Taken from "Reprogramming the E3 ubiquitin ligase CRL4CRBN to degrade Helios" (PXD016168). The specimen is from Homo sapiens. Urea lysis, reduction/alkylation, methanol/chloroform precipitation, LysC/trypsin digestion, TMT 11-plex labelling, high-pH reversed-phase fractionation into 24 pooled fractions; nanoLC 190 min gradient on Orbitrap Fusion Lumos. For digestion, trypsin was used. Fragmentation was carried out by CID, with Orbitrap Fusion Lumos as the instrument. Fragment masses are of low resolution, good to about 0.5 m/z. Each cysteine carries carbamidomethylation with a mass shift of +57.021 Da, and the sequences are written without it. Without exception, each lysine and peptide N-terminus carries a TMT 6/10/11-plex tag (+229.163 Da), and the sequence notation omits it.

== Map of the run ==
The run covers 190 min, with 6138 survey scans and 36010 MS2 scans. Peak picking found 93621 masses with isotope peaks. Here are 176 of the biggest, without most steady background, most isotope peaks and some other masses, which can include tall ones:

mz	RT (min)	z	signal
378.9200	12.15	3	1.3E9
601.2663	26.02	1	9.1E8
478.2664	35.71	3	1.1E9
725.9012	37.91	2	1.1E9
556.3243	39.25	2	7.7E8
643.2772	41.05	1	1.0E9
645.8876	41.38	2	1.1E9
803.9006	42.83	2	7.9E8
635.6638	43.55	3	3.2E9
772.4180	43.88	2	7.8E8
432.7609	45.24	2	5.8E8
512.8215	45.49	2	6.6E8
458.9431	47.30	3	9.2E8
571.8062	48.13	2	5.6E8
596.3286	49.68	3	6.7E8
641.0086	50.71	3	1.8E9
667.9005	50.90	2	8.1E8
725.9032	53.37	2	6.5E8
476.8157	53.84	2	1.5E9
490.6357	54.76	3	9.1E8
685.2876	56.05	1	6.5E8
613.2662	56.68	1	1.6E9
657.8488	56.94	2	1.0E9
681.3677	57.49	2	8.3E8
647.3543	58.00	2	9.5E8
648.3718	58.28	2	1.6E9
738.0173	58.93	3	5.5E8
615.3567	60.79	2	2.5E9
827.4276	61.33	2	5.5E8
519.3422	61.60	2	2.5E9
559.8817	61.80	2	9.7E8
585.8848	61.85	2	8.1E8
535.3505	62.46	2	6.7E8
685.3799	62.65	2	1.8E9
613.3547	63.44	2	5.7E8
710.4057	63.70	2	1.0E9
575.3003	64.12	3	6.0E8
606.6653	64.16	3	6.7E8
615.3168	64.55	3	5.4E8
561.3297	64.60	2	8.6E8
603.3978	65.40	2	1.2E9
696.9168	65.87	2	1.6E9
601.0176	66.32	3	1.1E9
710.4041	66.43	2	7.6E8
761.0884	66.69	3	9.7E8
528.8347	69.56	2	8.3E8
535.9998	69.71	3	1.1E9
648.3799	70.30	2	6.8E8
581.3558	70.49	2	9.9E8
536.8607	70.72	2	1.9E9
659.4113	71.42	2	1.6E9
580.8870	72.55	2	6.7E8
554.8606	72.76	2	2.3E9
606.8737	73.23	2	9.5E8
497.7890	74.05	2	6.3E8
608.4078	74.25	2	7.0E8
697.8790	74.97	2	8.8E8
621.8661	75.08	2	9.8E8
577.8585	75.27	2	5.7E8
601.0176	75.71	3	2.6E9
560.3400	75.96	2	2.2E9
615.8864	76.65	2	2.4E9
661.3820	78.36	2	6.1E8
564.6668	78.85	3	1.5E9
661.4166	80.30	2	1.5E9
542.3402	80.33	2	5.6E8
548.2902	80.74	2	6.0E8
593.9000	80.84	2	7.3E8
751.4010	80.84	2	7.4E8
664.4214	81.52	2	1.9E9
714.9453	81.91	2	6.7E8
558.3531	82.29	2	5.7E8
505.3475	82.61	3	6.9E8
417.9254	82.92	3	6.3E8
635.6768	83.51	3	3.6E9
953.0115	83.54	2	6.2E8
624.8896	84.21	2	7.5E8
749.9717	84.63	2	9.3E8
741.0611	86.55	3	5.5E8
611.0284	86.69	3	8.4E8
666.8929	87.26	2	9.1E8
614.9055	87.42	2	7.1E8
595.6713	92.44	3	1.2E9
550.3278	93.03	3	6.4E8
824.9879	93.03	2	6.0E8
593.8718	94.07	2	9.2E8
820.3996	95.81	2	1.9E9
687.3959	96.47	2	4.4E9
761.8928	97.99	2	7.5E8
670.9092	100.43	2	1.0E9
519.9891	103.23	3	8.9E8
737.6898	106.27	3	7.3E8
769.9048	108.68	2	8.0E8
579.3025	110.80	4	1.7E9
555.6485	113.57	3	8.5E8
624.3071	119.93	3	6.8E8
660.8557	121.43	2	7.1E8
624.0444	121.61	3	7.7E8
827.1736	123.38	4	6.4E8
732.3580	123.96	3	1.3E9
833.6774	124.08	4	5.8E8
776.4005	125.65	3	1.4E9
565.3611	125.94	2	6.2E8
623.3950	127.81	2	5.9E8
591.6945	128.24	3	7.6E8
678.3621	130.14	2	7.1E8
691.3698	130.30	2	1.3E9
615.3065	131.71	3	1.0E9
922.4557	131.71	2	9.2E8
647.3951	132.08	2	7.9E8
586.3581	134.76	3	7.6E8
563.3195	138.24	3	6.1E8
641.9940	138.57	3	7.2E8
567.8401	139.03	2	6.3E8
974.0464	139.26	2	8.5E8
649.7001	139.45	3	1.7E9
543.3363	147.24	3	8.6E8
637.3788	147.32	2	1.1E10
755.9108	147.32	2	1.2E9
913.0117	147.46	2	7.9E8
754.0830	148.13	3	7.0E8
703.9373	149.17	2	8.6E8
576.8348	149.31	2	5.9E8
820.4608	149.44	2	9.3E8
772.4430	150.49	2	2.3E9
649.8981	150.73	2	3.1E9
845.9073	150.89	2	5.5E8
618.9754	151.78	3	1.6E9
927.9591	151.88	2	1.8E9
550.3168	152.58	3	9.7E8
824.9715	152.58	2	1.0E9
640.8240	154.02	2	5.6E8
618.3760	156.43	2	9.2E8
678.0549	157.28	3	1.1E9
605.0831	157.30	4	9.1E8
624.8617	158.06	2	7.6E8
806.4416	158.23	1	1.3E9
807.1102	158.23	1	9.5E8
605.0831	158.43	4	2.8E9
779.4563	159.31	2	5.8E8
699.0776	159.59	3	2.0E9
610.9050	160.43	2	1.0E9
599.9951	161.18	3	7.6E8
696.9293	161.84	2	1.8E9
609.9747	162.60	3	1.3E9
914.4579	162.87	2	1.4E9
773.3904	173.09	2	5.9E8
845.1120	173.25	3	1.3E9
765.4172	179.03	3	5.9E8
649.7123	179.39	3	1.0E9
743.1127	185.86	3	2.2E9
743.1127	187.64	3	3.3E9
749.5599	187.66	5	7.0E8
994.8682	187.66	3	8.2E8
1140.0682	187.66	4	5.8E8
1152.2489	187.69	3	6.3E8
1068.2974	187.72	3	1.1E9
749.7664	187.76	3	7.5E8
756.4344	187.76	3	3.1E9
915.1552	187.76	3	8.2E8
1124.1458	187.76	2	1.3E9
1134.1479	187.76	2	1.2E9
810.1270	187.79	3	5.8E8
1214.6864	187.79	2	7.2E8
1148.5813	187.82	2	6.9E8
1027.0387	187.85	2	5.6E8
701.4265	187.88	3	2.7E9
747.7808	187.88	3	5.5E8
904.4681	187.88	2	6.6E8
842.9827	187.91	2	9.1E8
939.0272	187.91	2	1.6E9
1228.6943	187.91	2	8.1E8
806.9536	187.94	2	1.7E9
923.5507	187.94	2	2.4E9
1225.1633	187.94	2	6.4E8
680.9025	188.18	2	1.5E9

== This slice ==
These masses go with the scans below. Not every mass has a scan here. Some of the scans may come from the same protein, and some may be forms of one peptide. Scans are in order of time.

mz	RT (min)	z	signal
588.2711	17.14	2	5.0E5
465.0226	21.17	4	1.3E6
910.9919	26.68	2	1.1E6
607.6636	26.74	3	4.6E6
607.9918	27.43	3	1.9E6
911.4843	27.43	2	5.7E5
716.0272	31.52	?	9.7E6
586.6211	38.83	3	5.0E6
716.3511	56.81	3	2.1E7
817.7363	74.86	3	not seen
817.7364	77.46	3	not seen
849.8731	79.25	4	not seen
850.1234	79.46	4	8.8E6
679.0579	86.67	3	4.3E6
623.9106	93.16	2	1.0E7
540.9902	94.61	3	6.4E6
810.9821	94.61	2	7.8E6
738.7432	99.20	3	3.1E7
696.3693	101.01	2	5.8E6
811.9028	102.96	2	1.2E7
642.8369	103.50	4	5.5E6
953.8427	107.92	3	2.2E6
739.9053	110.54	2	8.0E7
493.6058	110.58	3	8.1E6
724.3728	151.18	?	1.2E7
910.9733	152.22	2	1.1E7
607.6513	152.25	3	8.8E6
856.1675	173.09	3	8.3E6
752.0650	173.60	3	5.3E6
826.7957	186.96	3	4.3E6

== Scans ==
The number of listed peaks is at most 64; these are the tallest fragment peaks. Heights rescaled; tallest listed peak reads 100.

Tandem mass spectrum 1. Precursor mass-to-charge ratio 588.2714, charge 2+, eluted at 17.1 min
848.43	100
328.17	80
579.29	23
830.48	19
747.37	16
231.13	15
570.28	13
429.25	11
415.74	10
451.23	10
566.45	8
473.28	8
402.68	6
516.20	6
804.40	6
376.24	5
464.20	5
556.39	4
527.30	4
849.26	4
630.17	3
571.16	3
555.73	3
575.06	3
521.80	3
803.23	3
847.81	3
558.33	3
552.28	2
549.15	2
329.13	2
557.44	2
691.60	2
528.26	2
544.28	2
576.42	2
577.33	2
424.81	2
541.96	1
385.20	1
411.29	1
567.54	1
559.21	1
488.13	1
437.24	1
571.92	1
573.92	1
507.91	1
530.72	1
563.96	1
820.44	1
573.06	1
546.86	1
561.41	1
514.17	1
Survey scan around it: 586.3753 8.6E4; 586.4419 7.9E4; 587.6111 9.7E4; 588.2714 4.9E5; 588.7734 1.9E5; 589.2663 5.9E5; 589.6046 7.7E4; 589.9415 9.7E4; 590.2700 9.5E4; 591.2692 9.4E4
Best hit: CHGYTPPD
Estimated confidence: firm, 98%
From: YEATS domain-containing protein 2 (YEATS2, Q9ULM3)
Assigned peaks: y2 = 231.13, y3 = 328.17, b5-H2O 2+ = 415.74, y4 = 429.25, b6 2+ = 473.28, b2 = 527.30, a3 = 556.39, precursor-H2O 2+ = 579.29, b4 = 747.37, b5-H2O = 830.48, b5 = 848.43, b5 iso1 = 849.26

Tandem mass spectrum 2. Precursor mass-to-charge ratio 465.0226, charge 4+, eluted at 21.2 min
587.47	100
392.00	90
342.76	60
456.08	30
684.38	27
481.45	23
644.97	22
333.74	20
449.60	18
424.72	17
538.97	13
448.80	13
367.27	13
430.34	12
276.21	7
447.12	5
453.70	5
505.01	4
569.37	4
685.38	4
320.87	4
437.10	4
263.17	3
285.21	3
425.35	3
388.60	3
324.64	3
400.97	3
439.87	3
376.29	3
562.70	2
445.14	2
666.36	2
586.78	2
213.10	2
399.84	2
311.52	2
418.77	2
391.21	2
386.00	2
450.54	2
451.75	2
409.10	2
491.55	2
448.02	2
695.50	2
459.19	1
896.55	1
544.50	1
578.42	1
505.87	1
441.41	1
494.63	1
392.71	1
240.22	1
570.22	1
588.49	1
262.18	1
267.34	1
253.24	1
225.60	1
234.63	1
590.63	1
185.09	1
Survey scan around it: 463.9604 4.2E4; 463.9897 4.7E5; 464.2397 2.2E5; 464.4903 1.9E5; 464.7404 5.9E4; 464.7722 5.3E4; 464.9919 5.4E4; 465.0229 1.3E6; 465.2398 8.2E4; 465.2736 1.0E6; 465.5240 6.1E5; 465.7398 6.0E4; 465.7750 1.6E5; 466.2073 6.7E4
Best hit: HTTDPDIDKK
Estimated confidence: firm, 99%
From: Serine/threonine-protein kinase RIO1 (RIOK1, Q9BRS2)
Assigned peaks: b3 2+ = 285.21, b4-H2O 2+ = 333.74, b4 2+ = 342.76, b1 = 367.27, y1 = 376.29, y7 3+ = 430.34, b6-H2O 2+ = 439.87, b6 2+ = 448.80, y4 2+ = 481.45, y5 2+ = 538.97, b3 = 569.37, b3 iso1 = 570.22, y6 2+ = 587.47, y7 2+ = 644.97, b4-H2O = 666.36, b4 = 684.38, b4 iso1 = 685.38

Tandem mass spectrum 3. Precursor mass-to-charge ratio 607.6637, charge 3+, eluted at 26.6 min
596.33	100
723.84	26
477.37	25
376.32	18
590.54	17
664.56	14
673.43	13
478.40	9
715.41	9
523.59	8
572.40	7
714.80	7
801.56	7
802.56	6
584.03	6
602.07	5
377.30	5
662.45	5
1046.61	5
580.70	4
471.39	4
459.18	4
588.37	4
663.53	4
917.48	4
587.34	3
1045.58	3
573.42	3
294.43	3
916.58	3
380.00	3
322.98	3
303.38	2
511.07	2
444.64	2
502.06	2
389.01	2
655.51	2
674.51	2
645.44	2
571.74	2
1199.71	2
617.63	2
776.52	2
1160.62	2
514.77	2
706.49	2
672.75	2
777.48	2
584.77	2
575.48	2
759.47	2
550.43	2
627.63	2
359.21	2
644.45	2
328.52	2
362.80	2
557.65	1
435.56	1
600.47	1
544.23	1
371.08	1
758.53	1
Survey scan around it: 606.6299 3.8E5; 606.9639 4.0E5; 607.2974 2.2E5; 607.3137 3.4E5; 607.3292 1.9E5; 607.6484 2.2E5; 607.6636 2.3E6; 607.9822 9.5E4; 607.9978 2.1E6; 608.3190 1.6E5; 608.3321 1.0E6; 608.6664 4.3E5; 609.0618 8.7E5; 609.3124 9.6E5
Best hit: GALTTQDENGQTK
Estimated confidence: firm, 99%
From: A-kinase anchor protein 8-like (AKAP8L, Q9ULX6)
Assigned peaks: y3 2+ = 303.38, y1 = 376.32, y1 iso1 = 377.30, b3 = 471.39, y2 = 477.37, y2 iso1 = 478.40, y7 2+ = 511.07, b4 = 572.40, b4 iso1 = 573.42, y3-H2O = 587.34, y3-NH3 = 588.37, b5-H2O = 655.51, y4 = 662.45, b5 = 673.43, b5 iso1 = 674.51, b6 = 801.56, b7 = 916.58, b8 = 1045.58

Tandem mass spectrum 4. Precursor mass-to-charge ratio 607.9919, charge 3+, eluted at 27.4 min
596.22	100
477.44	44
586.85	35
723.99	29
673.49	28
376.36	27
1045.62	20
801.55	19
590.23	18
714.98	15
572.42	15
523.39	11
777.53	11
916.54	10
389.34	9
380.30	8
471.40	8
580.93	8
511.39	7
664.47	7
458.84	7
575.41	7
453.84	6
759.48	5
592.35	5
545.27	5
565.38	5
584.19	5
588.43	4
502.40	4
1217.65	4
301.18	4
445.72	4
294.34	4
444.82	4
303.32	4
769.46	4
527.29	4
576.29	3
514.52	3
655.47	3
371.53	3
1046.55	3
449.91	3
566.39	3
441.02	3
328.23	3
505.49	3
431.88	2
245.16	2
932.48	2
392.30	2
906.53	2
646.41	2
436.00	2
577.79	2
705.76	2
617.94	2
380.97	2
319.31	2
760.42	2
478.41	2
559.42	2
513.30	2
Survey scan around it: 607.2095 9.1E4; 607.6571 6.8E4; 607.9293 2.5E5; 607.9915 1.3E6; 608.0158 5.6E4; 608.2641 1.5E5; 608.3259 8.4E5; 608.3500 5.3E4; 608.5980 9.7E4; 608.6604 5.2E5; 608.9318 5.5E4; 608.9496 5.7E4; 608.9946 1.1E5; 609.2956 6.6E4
Compared with scan 3, the neutral mass is about 0.98 Da heavier. Shared peaks include scan 3's b5, b6, b7, b8, y1, y2, y3 2+ and y7 2+.
Best hit: GALTTQDEN[Deamidated]GQTK
Estimated confidence: good, 95%
From: A-kinase anchor protein 8-like (AKAP8L, Q9ULX6)
Assigned peaks: y3 2+ = 303.32, y1 = 376.36, y5 2+ = 389.34, b6-H2O 2+ = 392.30, y6 2+ = 453.84, b7 2+ = 458.84, b3 = 471.40, y2 = 477.44, y2 iso1 = 478.41, y7 2+ = 511.39, b8 2+ = 523.39, b4 = 572.42, y8 2+ = 575.41, b9 2+ = 580.93, y3-NH3 = 588.43, b5-H2O = 655.47, b5 = 673.49, b12-H2O 2+ = 714.98, b12 2+ or y11-H2O 2+ = 723.99, y5 = 777.53, b6 = 801.55, y6 = 906.53, b7 = 916.54, b8 = 1045.62, b8 iso1 = 1046.55, b10 = 1217.65

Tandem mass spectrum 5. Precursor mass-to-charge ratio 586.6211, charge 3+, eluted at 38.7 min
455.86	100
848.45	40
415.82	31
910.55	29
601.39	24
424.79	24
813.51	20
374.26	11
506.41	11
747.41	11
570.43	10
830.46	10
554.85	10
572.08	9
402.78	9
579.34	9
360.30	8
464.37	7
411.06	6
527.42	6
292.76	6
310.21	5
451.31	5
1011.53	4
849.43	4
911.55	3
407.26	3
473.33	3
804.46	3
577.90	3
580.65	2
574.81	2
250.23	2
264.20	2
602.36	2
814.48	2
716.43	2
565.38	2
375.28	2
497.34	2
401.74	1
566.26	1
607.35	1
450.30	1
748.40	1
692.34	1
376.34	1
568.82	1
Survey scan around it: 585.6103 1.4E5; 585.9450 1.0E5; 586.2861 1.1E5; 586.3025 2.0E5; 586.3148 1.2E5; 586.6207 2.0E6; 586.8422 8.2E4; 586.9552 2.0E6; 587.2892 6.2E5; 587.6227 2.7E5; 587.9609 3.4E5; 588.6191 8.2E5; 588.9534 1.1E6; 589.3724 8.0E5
Compared with scan 1, this peptide measures about 582.31 Da heavier. The peaks in common include that scan's b2, b4, b5 and b6 2+. Shifted by that mass: that scan's y2 to 813.51 (y7 here), y3 to 910.55 (y8 here), y4 to 1011.53 (y9 here).
Best hit: CHGYTPPDPESLR
Estimated confidence: firm, 99%
From: YEATS domain-containing protein 2 (YEATS2, Q9ULM3)
Assigned peaks: b2 2+ = 264.20, b3 2+ = 292.76, b4 2+ = 374.26, y7 2+ = 407.26, b5-H2O 2+ = 415.82, b5 2+ = 424.79, y8 2+ = 455.86, b6-H2O 2+ = 464.37, b6 2+ = 473.33, y9 2+ = 506.41, b2 = 527.42, b8-H2O 2+ = 570.43, precursor-H2O 3+ = 580.65, y5 = 601.39, y5 iso1 = 602.36, y6 = 716.43, b4 = 747.41, b4 iso1 = 748.40, y7 = 813.51, y7 iso1 = 814.48, b5-H2O = 830.46, b5 = 848.45, b5 iso1 = 849.43, y8 = 910.55, y8 iso1 = 911.55, y9 = 1011.53

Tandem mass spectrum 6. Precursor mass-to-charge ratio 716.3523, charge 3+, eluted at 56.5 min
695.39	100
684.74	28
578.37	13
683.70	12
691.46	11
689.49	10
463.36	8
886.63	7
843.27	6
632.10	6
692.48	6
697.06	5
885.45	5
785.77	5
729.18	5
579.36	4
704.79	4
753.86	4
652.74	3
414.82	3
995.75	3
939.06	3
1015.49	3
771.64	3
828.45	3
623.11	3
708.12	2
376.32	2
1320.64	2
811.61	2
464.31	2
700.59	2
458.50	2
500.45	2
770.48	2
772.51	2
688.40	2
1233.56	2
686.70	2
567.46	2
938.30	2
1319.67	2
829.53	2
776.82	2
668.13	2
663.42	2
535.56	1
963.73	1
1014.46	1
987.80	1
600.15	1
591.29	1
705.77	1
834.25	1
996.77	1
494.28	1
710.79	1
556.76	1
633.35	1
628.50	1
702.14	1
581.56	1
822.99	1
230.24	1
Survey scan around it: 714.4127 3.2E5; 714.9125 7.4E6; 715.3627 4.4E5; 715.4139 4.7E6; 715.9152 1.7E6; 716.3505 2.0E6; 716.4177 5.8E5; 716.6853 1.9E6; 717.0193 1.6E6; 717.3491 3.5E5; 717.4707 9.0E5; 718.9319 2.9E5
Best hit: TFYEDEM[Oxidation]ASHLDSK
Estimated confidence: firm, 99%
From: A-kinase anchor protein 8-like (AKAP8L, Q9ULX6)
Assigned peaks: y1 = 376.32, y5 2+ = 414.82, y6 2+ = 458.50, y2 = 463.36, y2 iso1 = 464.31, y3 = 578.37, y3 iso1 = 579.36, y9 2+ = 632.10, y10 2+ = 689.49, y4 = 691.46, y4 iso1 = 692.48, y11 2+ = 753.86, b4 = 770.48, y5 = 828.45, y5 iso1 = 829.53, b5 = 885.45, b13 2+ = 886.63

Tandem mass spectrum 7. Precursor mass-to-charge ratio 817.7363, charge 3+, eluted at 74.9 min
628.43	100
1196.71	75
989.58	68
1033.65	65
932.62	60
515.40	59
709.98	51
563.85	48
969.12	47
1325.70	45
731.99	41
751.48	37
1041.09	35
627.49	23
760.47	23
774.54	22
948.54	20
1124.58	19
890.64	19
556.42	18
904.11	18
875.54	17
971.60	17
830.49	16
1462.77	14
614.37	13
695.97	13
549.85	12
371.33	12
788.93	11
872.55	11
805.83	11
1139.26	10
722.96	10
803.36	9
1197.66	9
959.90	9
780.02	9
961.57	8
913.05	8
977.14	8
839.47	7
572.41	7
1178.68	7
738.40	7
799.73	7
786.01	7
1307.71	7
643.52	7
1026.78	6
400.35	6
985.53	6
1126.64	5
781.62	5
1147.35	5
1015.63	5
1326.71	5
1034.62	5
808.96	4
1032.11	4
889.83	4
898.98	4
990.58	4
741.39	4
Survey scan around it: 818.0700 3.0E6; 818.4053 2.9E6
Best hit: GLN[Deamidated]GACSVHEYTGTFAGQPVR
Estimated confidence: firm, 98%
From: DNA topoisomerase 3-beta-1 (TOP3B, O95985)
Assigned peaks: y3 = 371.33, b2 = 400.35, b3 = 515.40, y5 = 556.42, b9 2+ = 563.85, b4 = 572.41, y6 = 627.49, b10 2+ = 628.43, b5 = 643.52, b11 2+ = 709.98, y13 2+ = 731.99, b12-H2O 2+ = 751.48, b12 2+ = 760.47, y7 = 774.54, b13-H2O 2+ = 780.02, y14 2+ = 781.62, b13 2+ = 788.93, b6 = 803.36, b14-H2O 2+ = 830.49, b14 2+ = 839.47, b7-H2O = 872.55, y8 = 875.54, b7 = 890.64, b15-H2O 2+ = 904.11, b15 2+ = 913.05, y9 = 932.62, b16 2+ = 948.54, a8 = 961.57, y18 2+ = 969.12, b8-H2O = 971.60, b17 2+ = 977.14, b8 = 989.58, b8 iso1 = 990.58, y10-H2O = 1015.63, y19 2+ = 1026.78, b18-H2O 2+ = 1032.11, y10 = 1033.65, y10 iso1 = 1034.62, b18 2+ = 1041.09, b9 = 1126.64, b20 2+ = 1139.26, y11-H2O = 1178.68, y11 = 1196.71, y11 iso1 = 1197.66, y12-H2O = 1307.71, y12 = 1325.70, y12 iso1 = 1326.71, y13 = 1462.77

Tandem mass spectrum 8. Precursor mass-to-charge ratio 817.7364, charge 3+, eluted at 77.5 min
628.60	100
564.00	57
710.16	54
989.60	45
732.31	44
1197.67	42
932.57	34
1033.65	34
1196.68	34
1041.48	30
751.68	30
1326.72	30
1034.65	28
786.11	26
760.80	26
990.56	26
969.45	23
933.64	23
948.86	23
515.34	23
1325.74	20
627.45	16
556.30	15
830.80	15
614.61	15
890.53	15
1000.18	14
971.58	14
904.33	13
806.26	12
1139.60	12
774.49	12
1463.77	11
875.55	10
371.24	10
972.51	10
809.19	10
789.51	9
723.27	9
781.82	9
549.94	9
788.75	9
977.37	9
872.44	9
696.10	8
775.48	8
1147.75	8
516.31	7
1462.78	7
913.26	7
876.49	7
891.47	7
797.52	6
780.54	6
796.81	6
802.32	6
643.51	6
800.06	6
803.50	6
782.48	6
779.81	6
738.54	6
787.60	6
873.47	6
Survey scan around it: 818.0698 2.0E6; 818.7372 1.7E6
The same precursor as scan 7, but 3 min later. Shared peaks include that scan's y9, y10, y11, y12, y13, y13 2+, y14 2+ and y18 2+.
Best hit: GLN[Deamidated]GACSVHEYTGTFAGQPVR
Estimated confidence: good, 95%
From: DNA topoisomerase 3-beta-1 (TOP3B, O95985)
Assigned peaks: y3 = 371.24, b3 = 515.34, b3 iso1 = 516.31, y5 = 556.30, b9 2+ = 564.00, y6 = 627.45, b10 2+ = 628.60, b5 = 643.51, b11 2+ = 710.16, y13 2+ = 732.31, b12-H2O 2+ = 751.68, b12 2+ = 760.80, y7 = 774.49, y14 2+ = 781.82, b13 2+ = 788.75, b6 = 803.50, b7-H2O = 872.44, y8 = 875.55, y8 iso1 = 876.49, b7 = 890.53, b7 iso1 = 891.47, b15 2+ = 913.26, y9 = 932.57, y9 iso1 = 933.64, b16 2+ = 948.86, y18 2+ = 969.45, b8-H2O = 971.58, b17 2+ = 977.37, b8 = 989.60, b8 iso1 = 990.56, y10 = 1033.65, y10 iso1 = 1034.65, b18 2+ = 1041.48, y11 = 1196.68, y12 = 1325.74, y13 = 1462.78

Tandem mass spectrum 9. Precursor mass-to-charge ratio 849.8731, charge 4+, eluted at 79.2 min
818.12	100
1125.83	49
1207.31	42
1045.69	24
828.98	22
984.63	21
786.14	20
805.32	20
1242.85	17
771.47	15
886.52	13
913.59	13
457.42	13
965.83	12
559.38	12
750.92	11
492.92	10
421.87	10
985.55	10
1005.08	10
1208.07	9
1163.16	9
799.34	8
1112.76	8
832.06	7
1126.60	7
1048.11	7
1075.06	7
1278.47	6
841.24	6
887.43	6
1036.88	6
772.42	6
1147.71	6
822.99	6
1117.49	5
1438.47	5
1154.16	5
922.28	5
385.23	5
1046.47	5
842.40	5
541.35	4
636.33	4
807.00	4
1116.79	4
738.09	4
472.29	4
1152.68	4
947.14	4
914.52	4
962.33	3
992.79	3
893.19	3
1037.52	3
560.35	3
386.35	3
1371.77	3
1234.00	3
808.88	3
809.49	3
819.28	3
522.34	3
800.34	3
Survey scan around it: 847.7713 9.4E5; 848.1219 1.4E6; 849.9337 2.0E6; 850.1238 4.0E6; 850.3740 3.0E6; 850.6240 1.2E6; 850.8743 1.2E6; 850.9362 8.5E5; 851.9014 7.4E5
Best hit: ELSPDAAAYCCSACHGDETWSYNHPIR
Estimated confidence: firm, 99%
From: NAD kinase (NADK, O95544)
Assigned peaks: y3 = 385.23, b6 2+ = 421.87, b7 2+ = 457.42, b2 = 472.29, b8 2+ = 492.92, y4 = 522.34, b3-H2O = 541.35, b3 = 559.38, b3 iso1 = 560.35, y5 = 636.33, y12 2+ = 738.09, y18 3+ = 750.92, b5 = 771.47, b5 iso1 = 772.42, y6 or y19-H2O 3+ = 799.34, y19 3+ = 805.32, y20 3+ = 828.98, y7 = 886.52, y7 iso1 = 887.43, b7 = 913.59, b7 iso1 = 914.52, y16 2+ = 965.83, b8 = 984.63, b8 iso1 = 985.55, b24 3+ = 1005.08, y17 2+ = 1045.69, b17 2+ = 1048.11, y18 2+ = 1125.83, b9 = 1147.71, b19 2+ = 1163.16, y19 2+ = 1207.31, y20 2+ = 1242.85

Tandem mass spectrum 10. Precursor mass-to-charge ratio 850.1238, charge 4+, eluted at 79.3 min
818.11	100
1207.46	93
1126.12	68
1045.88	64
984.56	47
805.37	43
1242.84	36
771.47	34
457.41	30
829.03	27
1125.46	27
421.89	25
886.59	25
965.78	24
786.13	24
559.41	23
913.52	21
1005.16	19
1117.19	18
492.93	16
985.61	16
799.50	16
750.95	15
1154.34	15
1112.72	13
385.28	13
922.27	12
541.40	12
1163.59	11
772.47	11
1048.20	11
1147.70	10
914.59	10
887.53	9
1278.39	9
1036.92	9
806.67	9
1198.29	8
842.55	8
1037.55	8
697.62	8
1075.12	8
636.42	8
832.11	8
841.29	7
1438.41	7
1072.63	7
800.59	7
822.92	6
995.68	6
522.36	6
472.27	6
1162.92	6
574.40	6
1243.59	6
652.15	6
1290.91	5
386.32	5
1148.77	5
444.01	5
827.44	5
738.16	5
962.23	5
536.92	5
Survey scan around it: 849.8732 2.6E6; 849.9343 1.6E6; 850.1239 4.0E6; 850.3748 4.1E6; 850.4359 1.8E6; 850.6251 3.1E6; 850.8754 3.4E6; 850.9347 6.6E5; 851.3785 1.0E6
Best hit: ELSPDAAAYCCSACHGDETWSYNHPIR isolated at M+1
Estimated confidence: firm, 98%
From: NAD kinase (NADK, O95544)
Assigned peaks: y3 = 385.28, b6 2+ = 421.89, y7 2+ = 444.01, b7 2+ = 457.41, b2 = 472.27, b8 2+ = 492.93, y4 = 522.36, y8 2+ = 536.92, b3-H2O = 541.40, b3 = 559.41, b9 2+ = 574.40, y5 = 636.42, y18 3+ = 750.95, b5 = 771.47, b5 iso1 = 772.47, y6 = 799.50, y6 iso1 = 800.59, y19 3+ = 805.37, y13 2+ = 806.67, y20 3+ = 829.03, b6 = 842.55, y7 or y14 2+ = 886.59, b7 = 913.52, b7 iso1 = 914.59, y15 2+ = 922.27, b15 2+ = 962.23, y16 2+ = 965.78, b8 = 984.56, b8 iso1 = 985.61, b24 3+ = 1005.16, y17 2+ = 1045.88, b17 2+ = 1048.20, y8 = 1072.63, b18 2+ = 1112.72, y18 2+ = 1125.46, b9 = 1147.70, b9 iso1 = 1148.77, b19 2+ = 1162.92, y19 2+ = 1207.46, y20 2+ = 1242.84, y21 2+ = 1278.39, b23 2+ = 1438.41

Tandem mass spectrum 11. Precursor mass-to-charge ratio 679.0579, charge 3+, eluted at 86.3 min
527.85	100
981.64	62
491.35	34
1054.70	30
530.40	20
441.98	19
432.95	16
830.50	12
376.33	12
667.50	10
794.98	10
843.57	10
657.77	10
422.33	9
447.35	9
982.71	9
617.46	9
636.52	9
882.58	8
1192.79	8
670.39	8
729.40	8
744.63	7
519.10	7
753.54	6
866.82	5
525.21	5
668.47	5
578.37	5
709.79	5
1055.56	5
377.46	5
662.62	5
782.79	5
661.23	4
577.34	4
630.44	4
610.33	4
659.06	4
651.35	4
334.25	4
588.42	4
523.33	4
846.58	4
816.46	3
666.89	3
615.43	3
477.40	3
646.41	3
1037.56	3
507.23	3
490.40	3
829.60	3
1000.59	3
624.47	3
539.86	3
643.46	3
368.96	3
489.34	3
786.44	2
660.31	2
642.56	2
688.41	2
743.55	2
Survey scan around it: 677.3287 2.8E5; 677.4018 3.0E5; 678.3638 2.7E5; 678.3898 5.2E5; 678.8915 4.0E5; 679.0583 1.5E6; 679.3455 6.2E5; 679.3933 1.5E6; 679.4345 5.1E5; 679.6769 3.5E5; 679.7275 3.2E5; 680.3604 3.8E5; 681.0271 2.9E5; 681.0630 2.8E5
Best hit: IVPQSQVPNPESPGK
Estimated confidence: firm, 99%
From: YEATS domain-containing protein 2 (YEATS2, Q9ULM3)
Assigned peaks: y1 = 376.33, y6 2+ = 422.33, b6 2+ = 441.98, b7 2+ = 491.35, y8 2+ = 527.85, y3 = 530.40, b8 2+ = 539.86, y9 2+ = 577.34, y4 = 617.46, b10-H2O 2+ = 636.52, b4 = 667.50, b4 iso1 = 668.47, b12 2+ = 753.54, b14 2+ = 830.50, y6 = 843.57, b6 = 882.58, b7 = 981.64, b7 iso1 = 982.71, y8-NH3 = 1037.56, y8 = 1054.70, y8 iso1 = 1055.56, b9 = 1192.79

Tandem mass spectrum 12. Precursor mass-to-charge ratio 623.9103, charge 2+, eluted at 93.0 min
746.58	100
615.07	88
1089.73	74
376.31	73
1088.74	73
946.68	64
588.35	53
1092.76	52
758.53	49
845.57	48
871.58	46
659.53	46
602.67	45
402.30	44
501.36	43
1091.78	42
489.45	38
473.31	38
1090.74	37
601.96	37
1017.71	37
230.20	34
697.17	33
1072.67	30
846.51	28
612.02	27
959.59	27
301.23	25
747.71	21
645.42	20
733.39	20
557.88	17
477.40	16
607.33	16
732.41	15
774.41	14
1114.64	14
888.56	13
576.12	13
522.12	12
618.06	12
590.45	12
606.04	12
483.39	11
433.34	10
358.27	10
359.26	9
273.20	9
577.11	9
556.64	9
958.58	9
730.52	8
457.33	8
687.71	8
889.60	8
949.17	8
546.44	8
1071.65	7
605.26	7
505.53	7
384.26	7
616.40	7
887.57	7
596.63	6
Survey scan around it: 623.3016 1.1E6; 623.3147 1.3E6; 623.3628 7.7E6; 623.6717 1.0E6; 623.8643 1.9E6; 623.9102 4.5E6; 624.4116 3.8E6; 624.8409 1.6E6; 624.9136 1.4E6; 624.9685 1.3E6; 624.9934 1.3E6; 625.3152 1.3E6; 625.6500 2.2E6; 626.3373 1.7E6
Best hit: ATVSGLLK
Estimated confidence: firm, 99%
From: YEATS domain-containing protein 2 (YEATS2, Q9ULM3) (or a close relative)
Assigned peaks: a1 = 273.20, b1 = 301.23, y1-H2O = 358.27, y1 = 376.31, b2-H2O = 384.26, b2 = 402.30, a3 = 473.31, b3-H2O = 483.39, y2 = 489.45, b3 = 501.36, b4 = 588.35, y3 = 602.67, precursor-H2O 2+ = 615.07, b5 = 645.42, y4 = 659.53, a6 = 730.52, y5 = 746.58, y5 iso1 = 747.71, b6 = 758.53, y6 = 845.57, y6 iso1 = 846.51, b7 = 871.58, y7 = 946.68

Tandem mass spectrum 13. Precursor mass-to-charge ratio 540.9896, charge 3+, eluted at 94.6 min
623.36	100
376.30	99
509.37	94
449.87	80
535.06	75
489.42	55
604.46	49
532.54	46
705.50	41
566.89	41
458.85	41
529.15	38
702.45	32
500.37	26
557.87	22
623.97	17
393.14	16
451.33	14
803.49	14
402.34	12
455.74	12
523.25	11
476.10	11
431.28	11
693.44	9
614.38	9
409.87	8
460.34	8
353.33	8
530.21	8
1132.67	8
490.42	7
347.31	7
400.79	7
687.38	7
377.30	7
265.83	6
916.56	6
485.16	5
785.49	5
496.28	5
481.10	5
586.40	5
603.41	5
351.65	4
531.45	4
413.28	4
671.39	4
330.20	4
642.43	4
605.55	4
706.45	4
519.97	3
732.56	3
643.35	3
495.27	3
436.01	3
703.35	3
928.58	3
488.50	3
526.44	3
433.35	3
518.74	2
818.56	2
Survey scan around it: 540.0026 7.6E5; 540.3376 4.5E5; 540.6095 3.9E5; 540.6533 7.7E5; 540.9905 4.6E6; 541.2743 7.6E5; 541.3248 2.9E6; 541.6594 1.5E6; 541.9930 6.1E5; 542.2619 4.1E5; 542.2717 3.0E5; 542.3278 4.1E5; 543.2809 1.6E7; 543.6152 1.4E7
Best hit: STQGVTLTDLK
Estimated confidence: firm, 99%
From: Protein phosphatase 1 regulatory subunit 12C (PPP1R12C, Q9BZL4)
Assigned peaks: y4 2+ = 353.33, y1 = 376.30, y1 iso1 = 377.30, b6-H2O 2+ = 393.14, b6 2+ = 402.34, y5 2+ = 409.87, b7-H2O 2+ = 449.87, y6-H2O 2+ = 451.33, b7 2+ = 458.85, y6 2+ = 460.34, y2 = 489.42, y2 iso1 = 490.42, b8-H2O 2+ = 500.37, b8 2+ = 509.37, precursor-H2O 3+ = 535.06, b9-H2O 2+ = 557.87, b9 2+ = 566.89, b4 = 603.41, y3 = 604.46, y3 iso1 = 605.55, b10-H2O 2+ = 614.38, b10 2+ = 623.36, y4-H2O = 687.38, b5 = 702.45, b5 iso1 = 703.35, y4 = 705.50, y4 iso1 = 706.45, b6-H2O = 785.49, b6 = 803.49, y5 = 818.56, b7 = 916.56, b9 = 1132.67

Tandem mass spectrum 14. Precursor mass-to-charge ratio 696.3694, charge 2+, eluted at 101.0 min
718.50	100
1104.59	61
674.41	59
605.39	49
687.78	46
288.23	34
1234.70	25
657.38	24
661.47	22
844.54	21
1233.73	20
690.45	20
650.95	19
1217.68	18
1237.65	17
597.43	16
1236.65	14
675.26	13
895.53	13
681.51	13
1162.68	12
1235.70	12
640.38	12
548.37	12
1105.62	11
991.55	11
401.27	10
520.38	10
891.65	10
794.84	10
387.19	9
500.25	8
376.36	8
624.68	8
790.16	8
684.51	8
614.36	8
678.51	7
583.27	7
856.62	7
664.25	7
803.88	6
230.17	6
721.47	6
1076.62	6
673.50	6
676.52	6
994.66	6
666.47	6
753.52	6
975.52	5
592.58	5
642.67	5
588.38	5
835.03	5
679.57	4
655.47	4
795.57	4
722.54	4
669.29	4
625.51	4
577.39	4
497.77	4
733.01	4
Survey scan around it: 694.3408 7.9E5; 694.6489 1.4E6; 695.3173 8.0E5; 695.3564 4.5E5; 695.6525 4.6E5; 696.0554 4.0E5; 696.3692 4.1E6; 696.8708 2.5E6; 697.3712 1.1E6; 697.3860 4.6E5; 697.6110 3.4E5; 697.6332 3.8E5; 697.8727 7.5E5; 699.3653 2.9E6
Best hit: GNFGIPCELR
Estimated confidence: firm, 99%
From: Bifunctional phosphoribosylaminoimidazole carboxylase/phosphoribosylaminoimidazole succinocarboxamide synthetase (PAICS, P22234)
Assigned peaks: y2 = 288.23, b2 = 401.27, a3 = 520.38, b3 = 548.37, b4-NH3 = 588.38, b4 = 605.39, y5-NH3 = 657.38, y5 = 674.41, y5 iso1 = 675.26, precursor-H2O 2+ = 687.78, a5 = 690.45, b5 = 718.50, y7 = 844.54, b7 = 975.52, y8 = 991.55, a8 = 1076.62, b8 = 1104.59, y9 = 1105.62, b9 = 1217.68

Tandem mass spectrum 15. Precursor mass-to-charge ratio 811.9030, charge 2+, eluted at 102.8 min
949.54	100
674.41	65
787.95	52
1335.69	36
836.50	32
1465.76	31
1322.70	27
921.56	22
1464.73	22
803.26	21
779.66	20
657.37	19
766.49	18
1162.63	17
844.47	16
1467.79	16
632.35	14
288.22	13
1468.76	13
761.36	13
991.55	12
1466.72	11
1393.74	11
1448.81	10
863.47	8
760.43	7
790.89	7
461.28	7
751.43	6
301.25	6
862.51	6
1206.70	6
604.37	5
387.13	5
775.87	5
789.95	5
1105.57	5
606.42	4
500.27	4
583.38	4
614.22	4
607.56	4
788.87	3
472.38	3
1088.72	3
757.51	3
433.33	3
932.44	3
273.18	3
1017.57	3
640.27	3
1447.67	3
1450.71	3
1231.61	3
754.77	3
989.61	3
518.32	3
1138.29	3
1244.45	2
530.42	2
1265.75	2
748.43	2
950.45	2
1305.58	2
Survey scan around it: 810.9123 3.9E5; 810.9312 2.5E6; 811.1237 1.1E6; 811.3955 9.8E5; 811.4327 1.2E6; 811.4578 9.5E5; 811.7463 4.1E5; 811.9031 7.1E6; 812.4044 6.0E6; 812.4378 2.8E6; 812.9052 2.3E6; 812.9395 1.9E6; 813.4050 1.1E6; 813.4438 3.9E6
Relative to scan 14, the neutral mass is about 231.07 Da heavier. Shared peaks include scan 14's y2, y5, y7, y8 and y9. Shifted by that mass: that scan's b2 to 632.35 (b4 here), b4 to 836.50 (b6 here), b5 to 949.54 (b7 here), b7 to 1206.70 (b9 here), b8 to 1335.69 (b10 here).
Best hit: ACGNFGIPCELR
Estimated confidence: firm, 99%
From: Bifunctional phosphoribosylaminoimidazole carboxylase/phosphoribosylaminoimidazole succinocarboxamide synthetase (PAICS, P22234)
Assigned peaks: y2 = 288.22, b1 = 301.25, a2 = 433.33, b2 = 461.28, b3-H2O = 500.27, b3 = 518.32, a4 = 604.37, b4-H2O = 614.22, b4 = 632.35, y5-NH3 = 657.37, y5 = 674.41, a5 = 751.43, b5-H2O = 761.36, precursor-H2O 2+ = 803.26, b6 = 836.50, y7 = 844.47, a7 = 921.56, b7-NH3 = 932.44, b7 = 949.54, b7 iso1 = 950.45, y8 = 991.55, y9 = 1105.57, y10 = 1162.63, b9 = 1206.70, y11-NH3 = 1305.58, y11 = 1322.70, b10 = 1335.69, b11 = 1448.81

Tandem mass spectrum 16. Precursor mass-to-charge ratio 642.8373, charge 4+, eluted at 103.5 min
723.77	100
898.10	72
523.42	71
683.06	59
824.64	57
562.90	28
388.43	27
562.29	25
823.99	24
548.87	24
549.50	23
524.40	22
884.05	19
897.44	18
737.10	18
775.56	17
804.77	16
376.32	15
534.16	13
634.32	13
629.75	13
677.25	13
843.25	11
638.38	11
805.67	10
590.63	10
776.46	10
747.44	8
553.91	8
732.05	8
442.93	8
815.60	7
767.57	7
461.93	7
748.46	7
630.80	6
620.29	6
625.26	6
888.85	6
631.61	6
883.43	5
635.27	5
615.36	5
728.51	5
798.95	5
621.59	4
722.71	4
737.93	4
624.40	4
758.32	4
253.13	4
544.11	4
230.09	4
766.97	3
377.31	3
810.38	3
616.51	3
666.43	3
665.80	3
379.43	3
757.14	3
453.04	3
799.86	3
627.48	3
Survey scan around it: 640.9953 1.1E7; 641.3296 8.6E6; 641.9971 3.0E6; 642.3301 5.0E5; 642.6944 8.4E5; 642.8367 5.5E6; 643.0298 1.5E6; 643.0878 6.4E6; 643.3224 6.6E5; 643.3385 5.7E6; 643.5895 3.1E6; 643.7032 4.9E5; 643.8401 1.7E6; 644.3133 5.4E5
Best hit: ALSNIRPDYADSNFHDFK
Estimated confidence: firm, 99%
From: Guanine nucleotide exchange factor VAV3 (VAV3, Q9UKW4)
Assigned peaks: y1 = 376.32, y1 iso1 = 377.31, y4 2+ = 388.43, y2 = 523.42, y2 iso1 = 524.40, b8 2+ = 548.87, y7 2+ or y12 3+ = 562.29, b4 = 615.36, y3 = 638.38, b16 3+ = 683.06, b11 2+ = 723.77, b5 = 728.51, y10 2+ = 737.10, b12 2+ = 766.97, y4 = 775.56, y4 iso1 = 776.46, b13 2+ = 823.99, y12 2+ = 843.25, b14 2+ = 897.44

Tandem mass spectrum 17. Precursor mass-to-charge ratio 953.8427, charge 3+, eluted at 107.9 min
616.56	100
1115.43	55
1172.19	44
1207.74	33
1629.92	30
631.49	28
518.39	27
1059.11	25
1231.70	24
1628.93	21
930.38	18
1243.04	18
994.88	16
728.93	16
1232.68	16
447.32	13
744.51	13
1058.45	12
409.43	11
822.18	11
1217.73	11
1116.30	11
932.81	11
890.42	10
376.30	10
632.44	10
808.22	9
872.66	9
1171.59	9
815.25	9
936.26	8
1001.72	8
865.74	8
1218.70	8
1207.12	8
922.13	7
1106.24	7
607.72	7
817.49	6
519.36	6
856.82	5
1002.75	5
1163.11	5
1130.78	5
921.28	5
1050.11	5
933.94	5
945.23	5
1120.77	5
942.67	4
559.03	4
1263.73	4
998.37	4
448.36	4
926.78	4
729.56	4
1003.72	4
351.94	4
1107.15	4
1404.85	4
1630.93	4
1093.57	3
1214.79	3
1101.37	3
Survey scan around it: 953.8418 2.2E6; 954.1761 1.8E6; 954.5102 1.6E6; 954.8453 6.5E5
Best hit: KDDANNDPQWSEEQLIAAK
Estimated confidence: firm, 99%
From: Bifunctional phosphoribosylaminoimidazole carboxylase/phosphoribosylaminoimidazole succinocarboxamide synthetase (PAICS, P22234)
Assigned peaks: b2 2+ = 351.94, y1 = 376.30, b3 2+ = 409.43, y2 = 447.32, y2 iso1 = 448.36, y3 = 518.39, y3 iso1 = 519.36, b6 2+ = 559.03, b7 2+ = 616.56, y4 = 631.49, y4 iso1 = 632.44, b9 2+ = 728.93, y5 = 744.51, y12 2+ = 815.25, b3 = 817.49, b10 2+ = 822.18, b11 2+ = 865.74, y6 = 872.66, b12 2+ = 930.38, b13 2+ = 994.88, y7 = 1001.72, y7 iso1 = 1002.75, b14 2+ = 1058.45, b15-H2O 2+ = 1106.24, b15 2+ = 1115.43, y8 = 1130.78, b16 2+ = 1171.59, b17 2+ = 1207.12, y9 = 1217.73, y9 iso1 = 1218.70, b7 = 1231.70, b7 iso1 = 1232.68, b18 2+ = 1243.04, y12 = 1628.93

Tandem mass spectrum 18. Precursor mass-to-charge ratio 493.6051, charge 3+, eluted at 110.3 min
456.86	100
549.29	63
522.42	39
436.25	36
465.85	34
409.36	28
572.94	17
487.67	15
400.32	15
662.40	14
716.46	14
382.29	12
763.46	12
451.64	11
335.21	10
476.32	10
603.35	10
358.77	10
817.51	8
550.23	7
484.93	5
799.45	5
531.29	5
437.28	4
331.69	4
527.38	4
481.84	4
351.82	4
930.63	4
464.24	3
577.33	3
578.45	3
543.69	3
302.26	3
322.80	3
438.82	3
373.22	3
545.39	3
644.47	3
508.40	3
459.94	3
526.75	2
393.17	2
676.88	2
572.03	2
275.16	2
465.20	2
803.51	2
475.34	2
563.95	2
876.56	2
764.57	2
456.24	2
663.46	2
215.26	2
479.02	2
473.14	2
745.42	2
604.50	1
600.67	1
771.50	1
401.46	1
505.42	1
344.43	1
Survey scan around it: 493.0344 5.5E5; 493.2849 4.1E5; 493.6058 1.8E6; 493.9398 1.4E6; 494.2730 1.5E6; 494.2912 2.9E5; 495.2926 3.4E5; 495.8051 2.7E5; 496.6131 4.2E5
Best hit: NMQITILTCR
Estimated confidence: firm, 99%
From: Proteasome assembly chaperone 1 (PSMG1, O95456)
Assigned peaks: y4 2+ = 275.16, y5 2+ = 331.69, y2 = 335.21, b4 2+ = 358.77, y6 2+ = 382.29, b5-H2O 2+ = 400.32, b5 2+ = 409.36, y3 = 436.25, y3 iso1 = 437.28, y7 2+ = 438.82, b6-H2O 2+ = 456.86, b6 2+ = 465.85, precursor-H2O 3+ = 487.67, b7 2+ = 522.42, y4-H2O = 531.29, y4 = 549.29, y4 iso1 = 550.23, b8 2+ = 572.94, b3 = 603.35, b3 iso1 = 604.50, y5 = 662.40, y5 iso1 = 663.46, b4 = 716.46, y6 = 763.46, y6 iso1 = 764.57, b5-H2O = 799.45, b5 = 817.51, y7 = 876.56, b6 = 930.63

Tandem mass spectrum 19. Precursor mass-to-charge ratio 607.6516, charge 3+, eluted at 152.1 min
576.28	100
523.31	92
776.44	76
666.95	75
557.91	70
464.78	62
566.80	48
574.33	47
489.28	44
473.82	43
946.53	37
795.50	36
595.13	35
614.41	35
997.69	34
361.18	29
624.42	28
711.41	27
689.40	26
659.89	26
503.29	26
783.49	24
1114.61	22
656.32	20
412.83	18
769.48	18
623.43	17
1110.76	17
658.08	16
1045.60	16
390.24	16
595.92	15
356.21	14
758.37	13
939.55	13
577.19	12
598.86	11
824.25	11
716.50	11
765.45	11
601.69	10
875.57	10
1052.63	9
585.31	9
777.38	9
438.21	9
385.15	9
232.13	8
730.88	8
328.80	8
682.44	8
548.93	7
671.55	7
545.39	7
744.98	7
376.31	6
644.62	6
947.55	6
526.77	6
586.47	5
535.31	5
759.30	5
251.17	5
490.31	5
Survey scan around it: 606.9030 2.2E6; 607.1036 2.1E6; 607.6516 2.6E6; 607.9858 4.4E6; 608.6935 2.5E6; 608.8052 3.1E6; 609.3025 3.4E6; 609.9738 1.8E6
Best hit: SAFFTYVSLSQEGR
Estimated confidence: firm, 99%
From: Cytosolic acyl coenzyme A thioester hydrolase (ACOT7, O00154)
Assigned peaks: y2 = 232.13, y3 = 361.18, y8 2+ = 438.21, b6 2+ = 473.82, y4 = 489.28, y4 iso1 = 490.31, b7 2+ = 523.31, b3 = 535.31, b8-H2O 2+ = 557.91, b8 2+ = 566.80, y5 = 576.28, y5 iso1 = 577.19, precursor-H2O 3+ = 601.69, b9-H2O 2+ = 614.41, b9 2+ = 623.43, b10-H2O 2+ = 658.08, b10 2+ = 666.95, b4 = 682.44, y6 = 689.40, b11 2+ = 730.88, y7-H2O = 758.37, y7-H2O iso1 = 759.30, b5-H2O = 765.45, y7 = 776.44, y7 iso1 = 777.38, b5 = 783.49, b12 2+ = 795.50, b13 2+ = 824.25, y8 = 875.57, b6 = 946.53, b6 iso1 = 947.55, b7 = 1045.60, b8-H2O = 1114.61

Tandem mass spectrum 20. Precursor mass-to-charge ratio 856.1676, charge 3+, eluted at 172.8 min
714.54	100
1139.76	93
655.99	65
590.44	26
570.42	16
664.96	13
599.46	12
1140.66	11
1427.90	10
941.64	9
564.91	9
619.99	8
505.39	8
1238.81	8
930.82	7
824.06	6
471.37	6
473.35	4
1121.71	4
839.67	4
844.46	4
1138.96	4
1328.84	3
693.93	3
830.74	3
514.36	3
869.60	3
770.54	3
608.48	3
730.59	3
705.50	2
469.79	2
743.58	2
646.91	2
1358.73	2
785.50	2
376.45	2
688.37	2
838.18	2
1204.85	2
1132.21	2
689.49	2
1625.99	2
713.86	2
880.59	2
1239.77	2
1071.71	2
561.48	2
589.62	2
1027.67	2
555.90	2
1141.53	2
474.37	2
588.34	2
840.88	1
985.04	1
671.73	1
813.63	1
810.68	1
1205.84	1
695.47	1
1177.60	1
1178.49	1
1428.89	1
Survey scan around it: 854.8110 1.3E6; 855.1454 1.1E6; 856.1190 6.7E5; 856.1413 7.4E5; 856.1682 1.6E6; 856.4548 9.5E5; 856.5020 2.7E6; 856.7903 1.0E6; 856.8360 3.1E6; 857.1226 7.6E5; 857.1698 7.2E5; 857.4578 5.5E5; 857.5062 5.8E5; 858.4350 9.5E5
Best hit: AATPTVVSATSLVPTPNPISGK
Estimated confidence: firm, 99%
From: YEATS domain-containing protein 2 (YEATS2, Q9ULM3)
Assigned peaks: y1 = 376.45, y7 2+ = 471.37, b3 = 473.35, b3 iso1 = 474.37, b9 2+ = 514.36, b10 2+ = 564.91, b4 = 570.42, b11-H2O 2+ = 599.46, b11 2+ = 608.48, y10 2+ = 619.99, b12-H2O 2+ = 655.99, b12 2+ = 664.96, b13-H2O 2+ = 705.50, b13 2+ = 714.54, y5 = 730.59, y6 = 844.46, b7 = 869.60, y7 = 941.64, b9 = 1027.67, y9-H2O = 1121.71, y9 = 1139.76, y9 iso1 = 1140.66, y10 = 1238.81, y10 iso1 = 1239.77, b12 = 1328.84, b13 = 1427.90, b13 iso1 = 1428.89, b15 = 1625.99

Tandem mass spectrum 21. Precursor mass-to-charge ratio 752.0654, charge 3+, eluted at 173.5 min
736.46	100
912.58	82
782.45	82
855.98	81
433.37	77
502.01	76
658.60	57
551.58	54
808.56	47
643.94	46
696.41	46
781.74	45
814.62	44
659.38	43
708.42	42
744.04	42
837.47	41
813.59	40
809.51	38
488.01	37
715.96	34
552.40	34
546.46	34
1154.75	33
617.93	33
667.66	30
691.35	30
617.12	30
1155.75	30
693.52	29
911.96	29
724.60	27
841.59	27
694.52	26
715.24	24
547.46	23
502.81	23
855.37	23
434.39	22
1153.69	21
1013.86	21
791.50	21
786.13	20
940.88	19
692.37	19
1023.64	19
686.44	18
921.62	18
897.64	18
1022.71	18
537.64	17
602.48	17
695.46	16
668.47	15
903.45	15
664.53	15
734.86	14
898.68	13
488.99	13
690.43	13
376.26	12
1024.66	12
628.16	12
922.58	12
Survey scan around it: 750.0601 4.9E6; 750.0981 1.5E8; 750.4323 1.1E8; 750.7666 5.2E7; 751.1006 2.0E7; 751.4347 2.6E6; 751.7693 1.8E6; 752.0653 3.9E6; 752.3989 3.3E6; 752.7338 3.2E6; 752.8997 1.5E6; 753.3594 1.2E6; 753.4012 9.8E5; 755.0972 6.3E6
Best hit: MTSVCGHVMTLDFLGK
Estimated confidence: firm, 99%
From: DNA topoisomerase 3-beta-1 (TOP3B, O95985)
Assigned peaks: y1 = 376.26, y2 = 433.37, b7 2+ = 502.01, y3 = 546.46, b8 2+ = 551.58, b9 2+ = 617.12, b10 2+ = 667.66, y4 = 693.52, b12 2+ = 781.74, y5 = 808.56, b13 2+ = 855.37, y6 = 921.62, y6 iso1 = 922.58, y7 = 1022.71, y8 = 1153.69

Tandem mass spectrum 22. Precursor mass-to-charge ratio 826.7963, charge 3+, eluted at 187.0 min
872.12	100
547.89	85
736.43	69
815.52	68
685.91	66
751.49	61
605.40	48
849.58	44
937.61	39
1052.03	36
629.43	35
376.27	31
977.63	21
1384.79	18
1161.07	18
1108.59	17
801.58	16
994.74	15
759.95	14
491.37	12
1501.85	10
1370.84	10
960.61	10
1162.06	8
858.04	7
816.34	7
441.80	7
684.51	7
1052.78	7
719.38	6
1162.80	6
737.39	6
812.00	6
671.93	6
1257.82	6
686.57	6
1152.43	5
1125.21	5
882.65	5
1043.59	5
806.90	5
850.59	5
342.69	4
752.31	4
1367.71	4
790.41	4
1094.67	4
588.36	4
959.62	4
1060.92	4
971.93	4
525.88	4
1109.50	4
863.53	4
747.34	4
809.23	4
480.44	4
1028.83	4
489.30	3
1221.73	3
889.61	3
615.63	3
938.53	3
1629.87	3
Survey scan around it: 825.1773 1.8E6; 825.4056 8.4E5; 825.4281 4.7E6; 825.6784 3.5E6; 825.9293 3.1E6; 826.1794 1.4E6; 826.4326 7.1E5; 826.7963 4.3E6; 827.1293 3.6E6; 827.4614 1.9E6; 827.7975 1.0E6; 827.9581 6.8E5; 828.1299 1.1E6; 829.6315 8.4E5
Best hit: PKPTPDYLMQLMNDK
Estimated confidence: firm, 99%
From: KH domain-containing RNA-binding protein QKI (QKI, Q96PU8)
Assigned peaks: b2 2+ = 342.69, y1 = 376.27, b4 2+ = 441.80, y6 2+ = 489.30, y2 = 491.37, b6 2+ = 547.89, y3-NH3 = 588.36, y3 = 605.40, b7 2+ = 629.43, b2 = 684.51, b8 2+ = 685.91, y4-NH3 = 719.38, y4 = 736.43, y4 iso1 = 737.39, b9 2+ = 751.49, b10 2+ = 815.52, y5 or y12 2+ = 849.58, b11 2+ = 872.12, b4 = 882.65, b12 2+ = 937.61, y6-H2O = 959.62, y6-NH3 = 960.61, y6 = 977.63, b13 2+ = 994.74, b14 2+ = 1052.03, b6 = 1094.67, y7 = 1108.59, y7 iso1 = 1109.50, y8 = 1221.73, b7 = 1257.82, y9-NH3 = 1367.71, b8 = 1370.84, y9 = 1384.79, b9 = 1501.85, b10 = 1629.87

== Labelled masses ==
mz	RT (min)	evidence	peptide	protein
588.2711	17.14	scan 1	CHGYTPPD	YEATS2
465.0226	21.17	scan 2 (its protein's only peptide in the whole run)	HTTDPDIDKK	RIOK1 (rests on one peptide)
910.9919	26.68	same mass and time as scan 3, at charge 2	GALTTQDENGQTK	AKAP8L
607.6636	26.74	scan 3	GALTTQDENGQTK	AKAP8L
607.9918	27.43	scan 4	GALTTQDEN[Deamidated]GQTK	AKAP8L
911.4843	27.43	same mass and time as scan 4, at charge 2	GALTTQDEN[Deamidated]GQTK	AKAP8L
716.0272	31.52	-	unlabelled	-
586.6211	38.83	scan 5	CHGYTPPDPESLR	YEATS2
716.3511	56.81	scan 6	TFYEDEM[Oxidation]ASHLDSK	AKAP8L
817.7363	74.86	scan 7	GLN[Deamidated]GACSVHEYTGTFAGQPVR	TOP3B
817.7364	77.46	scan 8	GLN[Deamidated]GACSVHEYTGTFAGQPVR	TOP3B
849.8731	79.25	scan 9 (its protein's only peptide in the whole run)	ELSPDAAAYCCSACHGDETWSYNHPIR	NADK (rests on one peptide)
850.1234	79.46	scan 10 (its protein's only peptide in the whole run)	ELSPDAAAYCCSACHGDETWSYNHPIR isolated at M+1	NADK (rests on one peptide)
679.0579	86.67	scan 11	IVPQSQVPNPESPGK	YEATS2
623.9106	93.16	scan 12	ATVSGLLK	YEATS2 (or a close relative)
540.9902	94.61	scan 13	STQGVTLTDLK	PPP1R12C
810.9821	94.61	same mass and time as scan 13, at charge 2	STQGVTLTDLK	PPP1R12C
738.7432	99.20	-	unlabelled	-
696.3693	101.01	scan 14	GNFGIPCELR	PAICS
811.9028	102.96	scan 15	ACGNFGIPCELR	PAICS
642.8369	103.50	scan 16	ALSNIRPDYADSNFHDFK	VAV3
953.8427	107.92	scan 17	KDDANNDPQWSEEQLIAAK	PAICS
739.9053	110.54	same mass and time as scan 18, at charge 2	NMQITILTCR	PSMG1
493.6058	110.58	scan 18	NMQITILTCR	PSMG1
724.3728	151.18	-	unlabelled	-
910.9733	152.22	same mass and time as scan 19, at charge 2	SAFFTYVSLSQEGR	ACOT7
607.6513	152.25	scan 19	SAFFTYVSLSQEGR	ACOT7
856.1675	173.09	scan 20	AATPTVVSATSLVPTPNPISGK	YEATS2
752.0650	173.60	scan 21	MTSVCGHVMTLDFLGK	TOP3B
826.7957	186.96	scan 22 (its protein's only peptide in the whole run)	PKPTPDYLMQLMNDK	QKI (rests on one peptide)

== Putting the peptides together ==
- Scans 1, 5, 11, 12 and 20: 5 peptides of YEATS domain-containing protein 2 (YEATS2, Q9ULM3). These scans cover residues 436-450, 1007-1036 and 1232-1244 of its 1422 residues. 1 of the peptides could also come from a close relative.
- Scans 3, 4 and 6: 2 peptides of A-kinase anchor protein 8-like (AKAP8L, Q9ULX6). These scans cover residues 350-362 and 398-411 of its 646 residues.
- Scans 7, 8 and 21: 2 peptides of DNA topoisomerase 3-beta-1 (TOP3B, O95985). These scans cover residues 31-51 and 54-69 of its 862 residues.
- Scans 14, 15 and 17: 3 peptides of Bifunctional phosphoribosylaminoimidazole carboxylase/phosphoribosylaminoimidazole succinocarboxamide synthetase (PAICS, P22234). These scans cover residues 131-149 and 287-298 of its 425 residues.